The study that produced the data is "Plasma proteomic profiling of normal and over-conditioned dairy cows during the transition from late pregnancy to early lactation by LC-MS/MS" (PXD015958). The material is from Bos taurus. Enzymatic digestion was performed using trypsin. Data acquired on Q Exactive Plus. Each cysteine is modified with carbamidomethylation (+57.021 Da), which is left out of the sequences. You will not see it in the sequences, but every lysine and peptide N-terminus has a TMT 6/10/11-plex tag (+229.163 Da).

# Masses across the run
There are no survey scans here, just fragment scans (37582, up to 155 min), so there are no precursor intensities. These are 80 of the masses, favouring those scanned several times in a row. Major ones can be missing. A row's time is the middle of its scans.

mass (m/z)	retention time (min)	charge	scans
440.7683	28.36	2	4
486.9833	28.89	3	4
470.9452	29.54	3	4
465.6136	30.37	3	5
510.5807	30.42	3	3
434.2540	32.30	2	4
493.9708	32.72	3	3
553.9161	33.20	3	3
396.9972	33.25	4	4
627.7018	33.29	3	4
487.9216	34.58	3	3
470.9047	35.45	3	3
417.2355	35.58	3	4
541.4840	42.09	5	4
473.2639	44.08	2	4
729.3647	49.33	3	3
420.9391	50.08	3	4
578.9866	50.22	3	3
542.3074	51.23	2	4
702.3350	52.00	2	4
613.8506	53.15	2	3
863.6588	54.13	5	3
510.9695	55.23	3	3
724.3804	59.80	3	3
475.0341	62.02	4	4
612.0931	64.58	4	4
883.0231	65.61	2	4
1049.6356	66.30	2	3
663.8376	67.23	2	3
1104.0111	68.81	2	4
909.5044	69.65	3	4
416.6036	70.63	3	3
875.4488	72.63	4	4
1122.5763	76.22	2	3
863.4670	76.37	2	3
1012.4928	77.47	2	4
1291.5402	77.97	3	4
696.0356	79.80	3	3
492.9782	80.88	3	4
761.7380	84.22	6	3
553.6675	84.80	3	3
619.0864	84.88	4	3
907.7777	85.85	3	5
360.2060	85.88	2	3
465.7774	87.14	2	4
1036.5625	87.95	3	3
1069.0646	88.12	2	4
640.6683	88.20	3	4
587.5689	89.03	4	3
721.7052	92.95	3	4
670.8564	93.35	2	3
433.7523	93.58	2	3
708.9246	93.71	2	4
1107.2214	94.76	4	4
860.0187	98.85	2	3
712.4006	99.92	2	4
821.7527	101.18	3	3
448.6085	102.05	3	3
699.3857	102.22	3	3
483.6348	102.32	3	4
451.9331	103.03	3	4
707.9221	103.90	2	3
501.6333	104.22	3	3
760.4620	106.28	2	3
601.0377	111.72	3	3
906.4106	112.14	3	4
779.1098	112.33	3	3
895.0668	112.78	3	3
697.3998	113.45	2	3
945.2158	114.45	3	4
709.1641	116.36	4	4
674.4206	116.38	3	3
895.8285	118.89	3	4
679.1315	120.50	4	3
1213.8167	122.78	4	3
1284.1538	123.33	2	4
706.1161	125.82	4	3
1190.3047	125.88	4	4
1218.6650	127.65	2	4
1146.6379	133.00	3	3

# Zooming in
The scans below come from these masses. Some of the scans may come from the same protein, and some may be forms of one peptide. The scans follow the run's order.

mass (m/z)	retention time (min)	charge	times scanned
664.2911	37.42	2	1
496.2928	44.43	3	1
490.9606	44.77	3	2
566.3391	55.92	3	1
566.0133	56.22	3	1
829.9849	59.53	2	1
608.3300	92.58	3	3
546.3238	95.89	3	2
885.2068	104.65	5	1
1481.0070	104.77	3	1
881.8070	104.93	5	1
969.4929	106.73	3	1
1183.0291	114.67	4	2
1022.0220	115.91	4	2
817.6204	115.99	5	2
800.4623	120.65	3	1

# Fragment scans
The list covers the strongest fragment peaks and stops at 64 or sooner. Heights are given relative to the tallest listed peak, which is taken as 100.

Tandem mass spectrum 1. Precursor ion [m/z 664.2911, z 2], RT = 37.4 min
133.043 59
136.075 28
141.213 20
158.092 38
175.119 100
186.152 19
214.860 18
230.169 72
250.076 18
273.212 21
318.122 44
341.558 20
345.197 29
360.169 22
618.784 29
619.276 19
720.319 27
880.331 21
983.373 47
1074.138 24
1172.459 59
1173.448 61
Ions assigned: 133.043 [imm(C(cam))] | 158.092 [y_1-17] | 175.119 [y_1] | 230.169 [tag ion] | 318.122 [y_2-17] | 345.197 [b_1] | 619.276 [b_3] | 720.319 [b_4] | 983.373 [y_7]
Suggested sequence: DCNTCICR
Confidence in the match: favoured, 70%
Protein: von Willebrand factor (VWF, P80012), if the peptide is right

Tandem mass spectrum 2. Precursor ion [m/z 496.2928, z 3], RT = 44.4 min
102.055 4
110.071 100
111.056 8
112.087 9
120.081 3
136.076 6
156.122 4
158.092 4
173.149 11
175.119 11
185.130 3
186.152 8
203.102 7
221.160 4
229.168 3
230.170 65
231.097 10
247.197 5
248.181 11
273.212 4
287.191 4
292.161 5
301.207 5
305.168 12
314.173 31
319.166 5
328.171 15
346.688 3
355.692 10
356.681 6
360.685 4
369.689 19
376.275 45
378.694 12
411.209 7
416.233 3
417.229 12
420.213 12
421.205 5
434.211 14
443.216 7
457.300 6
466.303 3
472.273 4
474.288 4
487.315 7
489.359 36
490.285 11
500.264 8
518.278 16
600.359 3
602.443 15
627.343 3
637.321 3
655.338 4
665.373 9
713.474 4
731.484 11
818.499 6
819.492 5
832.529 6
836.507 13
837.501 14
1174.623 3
Ions assigned: -
Suggested sequence: none found

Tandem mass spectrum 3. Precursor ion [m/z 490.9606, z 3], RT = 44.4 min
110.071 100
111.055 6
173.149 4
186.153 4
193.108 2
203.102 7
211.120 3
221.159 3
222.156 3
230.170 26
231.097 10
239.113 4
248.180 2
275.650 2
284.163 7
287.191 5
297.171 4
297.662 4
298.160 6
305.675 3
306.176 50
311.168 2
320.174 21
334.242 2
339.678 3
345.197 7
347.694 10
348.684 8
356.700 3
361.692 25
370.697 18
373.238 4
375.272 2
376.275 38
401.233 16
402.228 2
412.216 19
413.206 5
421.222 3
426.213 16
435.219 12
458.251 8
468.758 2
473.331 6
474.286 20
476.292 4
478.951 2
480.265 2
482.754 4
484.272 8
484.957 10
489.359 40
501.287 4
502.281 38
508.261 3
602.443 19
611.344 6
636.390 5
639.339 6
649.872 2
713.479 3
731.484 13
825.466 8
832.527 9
Ions assigned: 110.071 [imm(H)] | 203.102 [internal TE-28] | 211.120 [internal TH-28] | 230.170 [tag ion] | 231.097 [internal TE] | 239.113 [internal TH] | 287.191 [b_1] | 311.168 [b_4-18(2+)] | 320.174 [b_4(2+)] | 361.692 [b_5-18(2+)] | 370.697 [b_5(2+)] | 373.238 [a_2] | 376.275 [y_1] | 401.233 [b_2] | 426.213 [b_6-18(2+)] | 435.219 [b_6(2+)] | 474.286 [a_3] | 476.292 [y_6-18(2+)] | 482.754 [b_7-18(2+)] | 484.272 [b_3-18] | 484.957 [precursor-18(3+)] | 489.359 [y_2] | 502.281 [b_3] | 602.443 [y_3] | 611.344 [a_4] | 639.339 [b_4] | 713.479 [y_4-18] | 731.484 [y_4] | 832.527 [y_5]
Suggested sequence: GNTHTEILK
Confidence in the match: secure, 99%
Protein: Alpha-1-antiproteinase (SERPINA1, P34955)

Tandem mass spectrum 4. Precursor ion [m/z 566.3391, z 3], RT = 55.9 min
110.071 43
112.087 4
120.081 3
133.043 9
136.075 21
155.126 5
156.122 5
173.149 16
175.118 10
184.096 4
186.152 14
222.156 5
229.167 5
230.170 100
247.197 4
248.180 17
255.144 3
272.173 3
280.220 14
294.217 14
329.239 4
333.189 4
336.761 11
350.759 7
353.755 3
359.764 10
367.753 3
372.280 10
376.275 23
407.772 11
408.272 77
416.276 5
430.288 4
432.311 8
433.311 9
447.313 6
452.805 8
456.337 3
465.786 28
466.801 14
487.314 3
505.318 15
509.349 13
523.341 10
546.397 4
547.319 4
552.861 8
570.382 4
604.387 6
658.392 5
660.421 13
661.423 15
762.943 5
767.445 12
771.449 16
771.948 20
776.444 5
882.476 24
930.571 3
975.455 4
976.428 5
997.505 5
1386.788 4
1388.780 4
Ions assigned: 136.075 [imm(Y)] | 230.170 [tag ion] | 294.217 [b_1(2+)] | 350.759 [b_2(2+)] | 376.275 [y_1] | 408.272 [b_3(2+)] | 465.786 [b_4(2+)] | 505.318 [y_2] | 547.319 [b_5(2+)] | 604.387 [y_3] | 767.445 [y_4] | 882.476 [y_5] | 930.571 [b_4] | 997.505 [y_6]
Suggested sequence: KIN[Deamidated]DYVEK
Confidence in the match: secure, 99%
Protein: Alpha-1-antiproteinase (SERPINA1, P34955)

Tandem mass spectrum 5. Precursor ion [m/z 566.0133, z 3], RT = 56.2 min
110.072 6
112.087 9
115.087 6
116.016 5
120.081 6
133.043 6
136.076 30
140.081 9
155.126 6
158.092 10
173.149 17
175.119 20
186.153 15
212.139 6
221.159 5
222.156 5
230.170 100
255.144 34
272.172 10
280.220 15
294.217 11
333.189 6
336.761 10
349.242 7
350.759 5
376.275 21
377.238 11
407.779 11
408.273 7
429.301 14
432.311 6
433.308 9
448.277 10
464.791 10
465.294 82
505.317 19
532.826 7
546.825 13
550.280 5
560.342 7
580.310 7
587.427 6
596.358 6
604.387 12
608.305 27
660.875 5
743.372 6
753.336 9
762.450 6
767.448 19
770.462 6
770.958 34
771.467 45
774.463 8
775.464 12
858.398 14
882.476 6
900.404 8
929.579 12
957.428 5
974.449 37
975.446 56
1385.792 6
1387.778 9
Against scan 4, the neutral mass is about 0.98 Da lighter. Shared peaks include scan 4's b_1(2+), b_2(2+), y_1, y_2, y_3, y_4 and y_5. Shifted by that mass, divided by the ion's charge: scan 4's b_3(2+) to 407.779, b_4 to 929.579, b_4(2+) to 465.294, b_5(2+) to 546.825.
Ions assigned: 136.076 [imm(Y)] | 230.170 [tag ion] | 294.217 [b_1(2+)] | 350.759 [b_2(2+)] | 376.275 [y_1] | 407.779 [b_3(2+)] | 465.294 [b_4(2+)] | 505.317 [y_2] | 546.825 [b_5(2+)] | 587.427 [b_1] | 596.358 [b_6(2+)] | 604.387 [y_3] | 660.875 [b_7(2+)] | 767.448 [y_4] | 882.476 [y_5] | 929.579 [b_4]
Suggested sequence: KINDYVEK
Confidence in the match: secure, 99%
Protein: Alpha-1-antiproteinase (SERPINA1, P34955)

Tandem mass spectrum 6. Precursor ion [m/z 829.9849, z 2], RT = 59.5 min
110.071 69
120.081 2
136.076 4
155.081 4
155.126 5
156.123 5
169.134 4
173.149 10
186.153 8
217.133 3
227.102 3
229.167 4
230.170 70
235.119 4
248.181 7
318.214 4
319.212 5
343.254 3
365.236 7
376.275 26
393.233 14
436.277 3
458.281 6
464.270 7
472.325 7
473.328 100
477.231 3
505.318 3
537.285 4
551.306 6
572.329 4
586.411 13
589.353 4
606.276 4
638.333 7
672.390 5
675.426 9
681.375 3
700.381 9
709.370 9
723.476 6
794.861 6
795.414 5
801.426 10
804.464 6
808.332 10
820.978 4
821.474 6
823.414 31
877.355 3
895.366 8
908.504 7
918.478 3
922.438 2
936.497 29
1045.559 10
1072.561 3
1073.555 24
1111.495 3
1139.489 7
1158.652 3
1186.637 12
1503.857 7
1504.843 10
Ions assigned: 110.071 [imm(H)] | 136.076 [imm(Y)] | 230.170 [tag ion] | 365.236 [a_1] | 376.275 [y_1] | 393.233 [b_1] | 436.277 [a_2] | 464.270 [b_2] | 473.328 [y_2] | 537.285 [b_8(2+)] | 551.306 [b_3] | 586.411 [y_3] | 638.333 [b_4] | 681.375 [a_5] | 709.370 [b_5] | 723.476 [y_4] | 795.414 [a_6] | 820.978 [precursor-18(2+)] | 821.474 [precursor-17(2+)] | 823.414 [b_6] | 908.504 [a_7] | 918.478 [b_7-18] | 936.497 [b_7] | 1045.559 [a_8] | 1073.555 [b_8] | 1186.637 [b_9]
Suggested sequence: YASSANLHLPK
Confidence in the match: secure, 99%
Protein: Alpha-1-antiproteinase (SERPINA1, P34955)

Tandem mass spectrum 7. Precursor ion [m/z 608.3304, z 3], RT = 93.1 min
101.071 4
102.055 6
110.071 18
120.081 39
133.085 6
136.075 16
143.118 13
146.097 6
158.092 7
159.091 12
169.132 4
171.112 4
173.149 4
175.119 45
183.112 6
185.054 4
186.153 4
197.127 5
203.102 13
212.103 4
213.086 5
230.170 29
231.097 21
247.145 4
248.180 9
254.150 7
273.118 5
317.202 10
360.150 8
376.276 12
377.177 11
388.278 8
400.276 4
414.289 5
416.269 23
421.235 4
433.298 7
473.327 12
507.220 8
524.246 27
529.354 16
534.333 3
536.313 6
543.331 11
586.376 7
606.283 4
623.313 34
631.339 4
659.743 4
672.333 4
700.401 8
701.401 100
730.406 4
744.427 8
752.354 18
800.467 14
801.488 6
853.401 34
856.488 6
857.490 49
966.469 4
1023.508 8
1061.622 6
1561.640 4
Ions assigned: 102.055 [imm(E)] | 120.081 [imm(F)] | 143.118 [internal LG-28] | 158.092 [y_1-17] | 171.112 [internal LG] | 175.119 [y_1] | 203.102 [internal TE-28] | 213.086 [internal TE-18] | 230.170 [tag ion] | 231.097 [internal TE] | 247.145 [internal VF] | 273.118 [y_2-17] | 317.202 [b_1] | 360.150 [y_3-17] | 377.177 [y_3] | 388.278 [a_2] | 416.269 [b_2] | 507.220 [y_4-17] | 524.246 [y_4] | 529.354 [b_3] | 586.376 [b_4] | 606.283 [y_5-17] | 623.313 [y_5] | 701.401 [b_5] | 752.354 [y_6] | 800.467 [b_6] | 853.401 [y_7] | 857.490 [b_7] | 1023.508 [y_9]
Suggested sequence: SVLGDVGITEVFSDR
Confidence in the match: secure, 99%
Protein: Alpha-1-antiproteinase (SERPINA1, P34955)

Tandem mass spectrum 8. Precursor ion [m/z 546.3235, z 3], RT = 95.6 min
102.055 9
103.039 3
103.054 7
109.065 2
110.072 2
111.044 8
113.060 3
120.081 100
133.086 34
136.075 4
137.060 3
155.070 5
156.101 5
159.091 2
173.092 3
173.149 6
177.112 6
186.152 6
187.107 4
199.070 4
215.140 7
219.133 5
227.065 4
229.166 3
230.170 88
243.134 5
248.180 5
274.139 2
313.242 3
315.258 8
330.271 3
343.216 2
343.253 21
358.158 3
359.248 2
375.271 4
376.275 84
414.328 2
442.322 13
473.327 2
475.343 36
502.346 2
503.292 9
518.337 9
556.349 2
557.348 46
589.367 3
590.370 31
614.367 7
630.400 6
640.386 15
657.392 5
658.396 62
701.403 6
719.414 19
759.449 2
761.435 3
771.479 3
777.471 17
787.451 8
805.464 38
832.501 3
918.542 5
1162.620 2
Ions assigned: 102.055 [imm(E)] | 120.081 [imm(F)] | 215.140 [internal LE-28] | 230.170 [tag ion] | 243.134 [internal LE] | 315.258 [a_1] | 343.253 [b_1] | 358.158 [internal LED] | 359.248 [y_1-17] | 376.275 [y_1] | 414.328 [a_2] | 442.322 [b_2] | 475.343 [y_2] | 557.348 [b_3] | 590.370 [y_3] | 630.400 [a_4] | 640.386 [b_4-18] | 658.396 [b_4] | 701.403 [y_4-18] | 719.414 [y_4] | 777.471 [a_5] | 787.451 [b_5-18] | 805.464 [b_5] | 832.501 [y_5] | 918.542 [b_6] | 1162.620 [b_8]
Suggested sequence: LVDTFLEDVK
Confidence in the match: secure, 99%
Protein: Alpha-1-antiproteinase (SERPINA1, P34955)

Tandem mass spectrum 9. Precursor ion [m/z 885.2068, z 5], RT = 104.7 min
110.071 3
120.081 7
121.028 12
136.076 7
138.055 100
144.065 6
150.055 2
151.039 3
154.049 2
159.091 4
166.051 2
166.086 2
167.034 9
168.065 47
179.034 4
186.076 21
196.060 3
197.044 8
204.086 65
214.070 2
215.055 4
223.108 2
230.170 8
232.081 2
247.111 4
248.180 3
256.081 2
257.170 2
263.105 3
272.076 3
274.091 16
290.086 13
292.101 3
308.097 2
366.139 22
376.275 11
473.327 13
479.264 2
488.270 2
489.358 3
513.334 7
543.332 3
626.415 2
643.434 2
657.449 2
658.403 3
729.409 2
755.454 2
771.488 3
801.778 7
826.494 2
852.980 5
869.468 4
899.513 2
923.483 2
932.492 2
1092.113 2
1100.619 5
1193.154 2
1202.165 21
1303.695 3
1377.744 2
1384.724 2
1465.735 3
Ions assigned: 110.071 [imm(H)] | 120.081 [imm(F)] | 138.055 [oxonium HexNAc fragment] | 144.065 [oxonium HexNAc fragment] | 168.065 [oxonium HexNAc-2H2O] | 186.076 [oxonium HexNAc-H2O] | 204.086 [oxonium HexNAc] | 230.170 [tag ion] | 257.170 [y_2(2+)] | 274.091 [oxonium NeuAc-H2O] | 290.086 [oxonium NeuGc-H2O] | 292.101 [oxonium NeuAc] | 308.097 [oxonium NeuGc] | 366.139 [oxonium HexHexNAc] | 376.275 [y_1] | 513.334 [y_2] | 626.415 [y_3] | 755.454 [y_4] | 801.778 [Y1(3+)] | 826.494 [y_5] | 869.468 [Y2(3+)] | 923.483 [Y3(3+)] | 1100.619 [Y0(2+)] | 1202.165 [Y1(2+)] | 1303.695 [Y2(2+)] | 1384.724 [Y3(2+)] | 1465.735 [Y4(2+)]
Suggested sequence: GLGFN[Glycan:HexNAc4Hex5NeuAc1NeuGc1]LTELAEAEIHK as its M+1 isotope
Confidence in the match: probable, 90%
Protein: Alpha-1-antiproteinase (SERPINA1, P34955)

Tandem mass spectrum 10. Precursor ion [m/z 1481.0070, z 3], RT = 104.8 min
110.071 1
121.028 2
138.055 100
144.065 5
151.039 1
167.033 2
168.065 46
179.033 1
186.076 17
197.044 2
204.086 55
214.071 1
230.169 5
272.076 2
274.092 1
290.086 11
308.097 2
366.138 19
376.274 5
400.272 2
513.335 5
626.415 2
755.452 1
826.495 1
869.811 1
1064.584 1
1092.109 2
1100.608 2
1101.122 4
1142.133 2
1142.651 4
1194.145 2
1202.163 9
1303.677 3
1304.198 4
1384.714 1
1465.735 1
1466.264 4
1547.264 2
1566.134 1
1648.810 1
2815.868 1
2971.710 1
Ions assigned: 110.071 [imm(H)] | 138.055 [oxonium HexNAc fragment] | 144.065 [oxonium HexNAc fragment] | 168.065 [oxonium HexNAc-2H2O] | 186.076 [oxonium HexNAc-H2O] | 204.086 [oxonium HexNAc] | 230.169 [tag ion] | 366.138 [oxonium HexHexNAc] | 376.274 [y_1] | 400.272 [b_2] | 513.335 [y_2] | 626.415 [y_3] | 755.452 [y_4] | 826.495 [y_5] | 1100.608 [Y0(2+)] | 1202.163 [Y1(2+)] | 1303.677 [Y2(2+)] | 1384.714 [Y3(2+)] | 1465.735 [Y4(2+)]
Suggested sequence: GLGFNLTELAEAEIHK, glycosylated (about 2239 Da of glycan, composition uncertain), taking the precursor as the M+2 isotope peak
Confidence in the match: probable, 90%
Protein: Alpha-1-antiproteinase (SERPINA1, P34955)

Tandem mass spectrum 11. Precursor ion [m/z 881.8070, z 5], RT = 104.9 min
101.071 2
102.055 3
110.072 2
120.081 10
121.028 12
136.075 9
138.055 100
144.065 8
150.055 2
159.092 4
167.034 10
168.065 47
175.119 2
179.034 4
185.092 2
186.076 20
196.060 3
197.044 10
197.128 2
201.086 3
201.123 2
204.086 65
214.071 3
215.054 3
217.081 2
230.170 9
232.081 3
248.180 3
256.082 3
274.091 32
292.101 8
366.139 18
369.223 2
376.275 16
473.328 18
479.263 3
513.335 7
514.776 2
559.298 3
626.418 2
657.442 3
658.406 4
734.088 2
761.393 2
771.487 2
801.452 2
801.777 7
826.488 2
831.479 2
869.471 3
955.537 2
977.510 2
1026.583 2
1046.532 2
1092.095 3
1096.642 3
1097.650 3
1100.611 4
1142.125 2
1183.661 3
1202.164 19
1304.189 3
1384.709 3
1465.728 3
Ions assigned: 102.055 [imm(E)] | 110.072 [imm(H)] | 120.081 [imm(F)] | 138.055 [oxonium HexNAc fragment] | 144.065 [oxonium HexNAc fragment] | 168.065 [oxonium HexNAc-2H2O] | 186.076 [oxonium HexNAc-H2O] | 201.086 [internal AE] | 204.086 [oxonium HexNAc] | 230.170 [tag ion] | 274.091 [oxonium NeuAc-H2O] | 292.101 [oxonium NeuAc] | 366.139 [oxonium HexHexNAc] | 369.223 [y_4-18(2+)] | 376.275 [y_1] | 513.335 [y_2] | 626.418 [y_3] | 734.088 [Y0(3+)] | 801.777 [Y1(3+)] | 826.488 [y_5] | 831.479 [b_6] | 869.471 [Y2(3+)] | 955.537 [y_6] | 977.510 [Y4(3+)] | 1026.583 [y_7] | 1100.611 [Y0(2+)] | 1202.164 [Y1(2+)] | 1384.709 [Y3(2+)] | 1465.728 [Y4(2+)]
Suggested sequence: GLGFN[Glycan:HexNAc4Hex5NeuAc2]LTELAEAEIHK
Confidence in the match: probable, 90%
Protein: Alpha-1-antiproteinase (SERPINA1, P34955)

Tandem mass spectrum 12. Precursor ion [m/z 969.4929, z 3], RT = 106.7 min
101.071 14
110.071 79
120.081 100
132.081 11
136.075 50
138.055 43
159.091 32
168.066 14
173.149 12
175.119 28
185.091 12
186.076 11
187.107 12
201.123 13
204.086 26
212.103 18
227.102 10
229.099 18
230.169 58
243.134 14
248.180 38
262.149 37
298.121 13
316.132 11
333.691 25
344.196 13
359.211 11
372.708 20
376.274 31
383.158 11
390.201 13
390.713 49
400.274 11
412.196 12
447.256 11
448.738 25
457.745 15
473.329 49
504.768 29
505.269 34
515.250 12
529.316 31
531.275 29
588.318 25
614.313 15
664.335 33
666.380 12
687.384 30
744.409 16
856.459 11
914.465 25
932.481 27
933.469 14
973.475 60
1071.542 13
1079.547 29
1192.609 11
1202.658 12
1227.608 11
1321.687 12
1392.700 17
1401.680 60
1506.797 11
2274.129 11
Ions assigned: 120.081 [imm(F)] | 175.119 [y_1] | 230.169 [tag ion] | 298.121 [internal PMS-18] | 316.132 [internal PMS] | 390.201 [internal FLE] | 588.318 [b_4] | 664.335 [y_5] | 687.384 [b_5] | 744.409 [b_6] | 914.465 [y_16(2+)] | 932.481 [b_8] | 973.475 [y_8] | 1079.547 [b_9] | 1321.687 [b_11] | 1392.700 [b_12] | 1401.680 [y_12]
Suggested sequence: GTEAVGSTFLEAIPMSLPPDVEFNR
Confidence in the match: probable, 90%
Protein: Alpha-1-antiproteinase (SERPINA1, P34955)

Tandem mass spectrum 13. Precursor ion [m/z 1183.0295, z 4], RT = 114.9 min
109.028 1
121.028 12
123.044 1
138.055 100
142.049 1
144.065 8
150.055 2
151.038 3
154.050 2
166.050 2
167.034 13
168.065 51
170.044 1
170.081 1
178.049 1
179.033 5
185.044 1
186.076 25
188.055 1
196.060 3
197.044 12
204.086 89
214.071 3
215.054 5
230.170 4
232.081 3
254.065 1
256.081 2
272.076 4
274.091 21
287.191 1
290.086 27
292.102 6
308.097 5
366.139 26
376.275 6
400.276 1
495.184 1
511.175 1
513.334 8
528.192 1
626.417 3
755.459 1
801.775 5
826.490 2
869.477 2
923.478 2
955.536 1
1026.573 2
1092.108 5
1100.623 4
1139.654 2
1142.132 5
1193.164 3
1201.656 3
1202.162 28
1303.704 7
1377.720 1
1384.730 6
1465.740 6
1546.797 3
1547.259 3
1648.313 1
Ions assigned: 138.055 [oxonium HexNAc fragment] | 144.065 [oxonium HexNAc fragment] | 168.065 [oxonium HexNAc-2H2O] | 186.076 [oxonium HexNAc-H2O] | 204.086 [oxonium HexNAc] | 230.170 [tag ion] | 274.091 [oxonium NeuAc-H2O] | 287.191 [b_1] | 290.086 [oxonium NeuGc-H2O] | 292.102 [oxonium NeuAc] | 308.097 [oxonium NeuGc] | 366.139 [oxonium HexHexNAc] | 376.275 [y_1] | 400.276 [b_2] | 513.334 [y_2] | 528.192 [oxonium Hex2HexNAc] | 626.417 [y_3] | 755.459 [y_4] | 801.775 [Y1(3+)] | 826.490 [y_5] | 869.477 [Y2(3+)] | 923.478 [Y3(3+)] | 955.536 [y_6] | 1026.573 [y_7] | 1100.623 [Y0(2+)] | 1139.654 [y_8] | 1202.162 [Y1(2+)] | 1303.704 [Y2(2+)] | 1384.730 [Y3(2+)] | 1465.740 [Y4(2+)]
Suggested sequence: GLGFN[Glycan:HexNAc4Hex5NeuAc1NeuGc2]LTELAEAEIHK as its M+1 isotope
Confidence in the match: probable, 90%
Protein: Alpha-1-antiproteinase (SERPINA1, P34955)

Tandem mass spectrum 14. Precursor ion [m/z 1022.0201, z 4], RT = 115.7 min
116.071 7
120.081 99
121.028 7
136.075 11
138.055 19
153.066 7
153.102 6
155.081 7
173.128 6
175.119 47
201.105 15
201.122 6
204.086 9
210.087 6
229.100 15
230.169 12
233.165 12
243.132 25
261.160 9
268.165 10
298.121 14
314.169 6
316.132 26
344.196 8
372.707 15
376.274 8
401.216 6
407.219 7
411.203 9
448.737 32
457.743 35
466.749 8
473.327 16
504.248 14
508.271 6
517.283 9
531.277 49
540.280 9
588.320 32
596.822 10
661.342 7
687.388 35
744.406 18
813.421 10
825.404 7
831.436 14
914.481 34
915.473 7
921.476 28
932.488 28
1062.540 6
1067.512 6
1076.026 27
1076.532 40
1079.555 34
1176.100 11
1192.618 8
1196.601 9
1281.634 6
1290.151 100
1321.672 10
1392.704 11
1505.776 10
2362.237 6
Ions assigned: 120.081 [imm(F)] | 136.075 [imm(Y)] | 173.128 [internal SL-28] | 175.119 [y_1] | 201.105 [internal PM-28] | 201.122 [internal SL] | 229.100 [internal PM] | 230.169 [tag ion] | 233.165 [internal FL-28] | 243.132 [internal LE] | 261.160 [internal FL] | 298.121 [internal PMS-18] | 314.169 [internal LEA] | 316.132 [internal PMS] | 411.203 [y_6-18(2+)] | 517.283 [b_3] | 588.320 [b_4] | 687.388 [b_5] | 744.406 [b_6] | 813.421 [b_7-18] | 831.436 [b_7] | 914.481 [b_8-18] | 921.476 [y_14(2+)] | 932.488 [b_8] | 1067.512 [y_17-17(2+)] | 1076.026 [y_17(2+)] | 1076.532 [y_17(2+) iso1] | 1079.555 [b_9] | 1176.100 [y_19(2+)] | 1192.618 [b_10] | 1196.601 [y_9] | 1281.634 [y_21-17(2+)] | 1290.151 [y_21(2+)] | 1321.672 [b_11] | 1392.704 [b_12] | 1505.776 [b_13]
Suggested sequence: GTEAVGSTFLEAIPMSLPPDVEFNRPFLCILYDR as its M+1 isotope
Confidence in the match: favoured, 80%
Protein: Alpha-1-antiproteinase (SERPINA1, P34955), if the peptide is right

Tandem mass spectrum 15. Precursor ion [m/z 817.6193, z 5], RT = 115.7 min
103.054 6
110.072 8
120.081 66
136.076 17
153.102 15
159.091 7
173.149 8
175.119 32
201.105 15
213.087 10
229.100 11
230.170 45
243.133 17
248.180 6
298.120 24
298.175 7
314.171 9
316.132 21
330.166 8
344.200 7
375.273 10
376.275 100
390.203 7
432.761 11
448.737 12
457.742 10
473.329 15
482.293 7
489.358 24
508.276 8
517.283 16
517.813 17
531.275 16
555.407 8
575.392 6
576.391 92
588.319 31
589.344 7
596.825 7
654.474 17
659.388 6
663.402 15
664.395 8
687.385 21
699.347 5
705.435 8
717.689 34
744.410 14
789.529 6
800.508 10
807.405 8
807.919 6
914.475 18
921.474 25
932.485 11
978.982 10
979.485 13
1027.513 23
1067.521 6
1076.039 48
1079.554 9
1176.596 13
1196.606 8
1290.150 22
Against scan 12, this peptide measures about 1177.60 Da heavier. Shared peaks include that scan's b_4, b_5, b_6, b_8, b_9 and y_1.
Ions assigned: 120.081 [imm(F)] | 136.076 [imm(Y)] | 175.119 [y_1] | 230.170 [tag ion] | 298.120 [internal PMS-18] | 298.175 [internal SLP] | 314.171 [internal LEA] | 316.132 [internal PMS] | 390.203 [internal FLE] | 517.283 [b_3] | 588.319 [b_4] | 659.388 [a_5] | 687.385 [b_5] | 717.689 [y_17(3+)] | 744.410 [b_6] | 807.405 [y_12(2+)] | 914.475 [b_8-18] | 921.474 [y_14(2+)] | 932.485 [b_8] | 978.982 [y_15(2+)] | 979.485 [y_15(2+) iso1] | 1027.513 [y_16(2+)] | 1067.521 [y_17-17(2+)] | 1076.039 [y_17(2+)] | 1079.554 [b_9] | 1196.606 [y_9] | 1290.150 [y_21(2+)]
Suggested sequence: GTEAVGSTFLEAIPMSLPPDVEFNRPFLCILYDR
Confidence in the match: probable, 90%
Protein: Alpha-1-antiproteinase (SERPINA1, P34955)

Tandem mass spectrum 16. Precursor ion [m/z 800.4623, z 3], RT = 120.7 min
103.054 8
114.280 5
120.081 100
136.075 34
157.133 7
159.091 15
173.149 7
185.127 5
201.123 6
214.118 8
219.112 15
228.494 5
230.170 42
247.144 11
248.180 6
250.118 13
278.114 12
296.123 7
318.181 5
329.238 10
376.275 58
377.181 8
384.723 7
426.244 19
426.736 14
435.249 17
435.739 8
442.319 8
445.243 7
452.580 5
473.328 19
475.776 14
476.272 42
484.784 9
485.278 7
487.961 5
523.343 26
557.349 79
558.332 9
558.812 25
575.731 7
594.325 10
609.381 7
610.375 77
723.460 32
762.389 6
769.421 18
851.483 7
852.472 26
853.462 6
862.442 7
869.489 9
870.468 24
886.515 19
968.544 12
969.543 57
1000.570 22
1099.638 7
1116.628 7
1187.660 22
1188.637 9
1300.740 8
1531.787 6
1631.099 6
Ions assigned: 120.081 [imm(F)] | 136.075 [imm(Y)] | 157.133 [internal AL-28] | 185.127 [internal AL] | 201.123 [internal TV] | 214.118 [internal VN] | 219.112 [internal FA] | 230.170 [tag ion] | 247.144 [internal VF] | 250.118 [internal NY-28] | 278.114 [internal NY] | 318.181 [internal VFA] | 329.238 [b_1] | 376.275 [y_1] | 377.181 [internal VNY] | 435.249 [y_5-17(2+)] | 442.319 [b_2] | 523.343 [y_2] | 557.349 [b_3] | 610.375 [y_3] | 723.460 [y_4] | 769.421 [b_5] | 852.472 [b_6-18] | 853.462 [b_6-17] | 869.489 [y_5-17] | 870.468 [b_6] | 886.515 [y_5] | 969.543 [b_7] | 1000.570 [y_6] | 1099.638 [y_7] | 1116.628 [b_8] | 1187.660 [b_9] | 1300.740 [b_10]
Suggested sequence: VLDPN[Deamidated]TVFALVNYISFK
Confidence in the match: probable, 95%
Protein: Alpha-1-antiproteinase (SERPINA1, P34955)

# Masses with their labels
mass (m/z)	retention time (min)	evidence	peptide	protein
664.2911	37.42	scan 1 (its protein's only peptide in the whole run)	DCNTCICR (uncertain)	VWF, if the peptide is right (rests on one peptide)
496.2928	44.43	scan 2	no label	-
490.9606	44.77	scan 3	GNTHTEILK	SERPINA1
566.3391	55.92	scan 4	KIN[Deamidated]DYVEK	SERPINA1
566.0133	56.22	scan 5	KINDYVEK	SERPINA1
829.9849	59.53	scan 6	YASSANLHLPK	SERPINA1
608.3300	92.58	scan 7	SVLGDVGITEVFSDR	SERPINA1
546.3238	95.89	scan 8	LVDTFLEDVK	SERPINA1
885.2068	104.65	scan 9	GLGFN[Glycan:HexNAc4Hex5NeuAc1NeuGc1]LTELAEAEIHK as its M+1 isotope	SERPINA1
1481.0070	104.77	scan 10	GLGFNLTELAEAEIHK carrying about 2239 Da of N-glycan of unsettled composition, taking the precursor as the M+2 isotope peak	SERPINA1
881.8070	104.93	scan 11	GLGFN[Glycan:HexNAc4Hex5NeuAc2]LTELAEAEIHK	SERPINA1
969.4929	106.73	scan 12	GTEAVGSTFLEAIPMSLPPDVEFNR	SERPINA1
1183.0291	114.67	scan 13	GLGFN[Glycan:HexNAc4Hex5NeuAc1NeuGc2]LTELAEAEIHK as its M+1 isotope	SERPINA1
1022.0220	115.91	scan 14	GTEAVGSTFLEAIPMSLPPDVEFNRPFLCILYDR as its M+1 isotope (uncertain)	SERPINA1, if the peptide is right
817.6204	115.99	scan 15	GTEAVGSTFLEAIPMSLPPDVEFNRPFLCILYDR	SERPINA1
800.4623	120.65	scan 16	VLDPN[Deamidated]TVFALVNYISFK	SERPINA1

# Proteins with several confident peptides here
- Scans 3, 4, 5, 6, 7, 8, 9, 10, 11, 12, 13, 15 and 16: 9 peptides of Alpha-1-antiproteinase (SERPINA1, P34955). These scans cover residues 92-116, 148-157, 178-185, 197-213, 302-312, 323-337 and 366-399 of its 416 residues. Scan 14 may belong here too.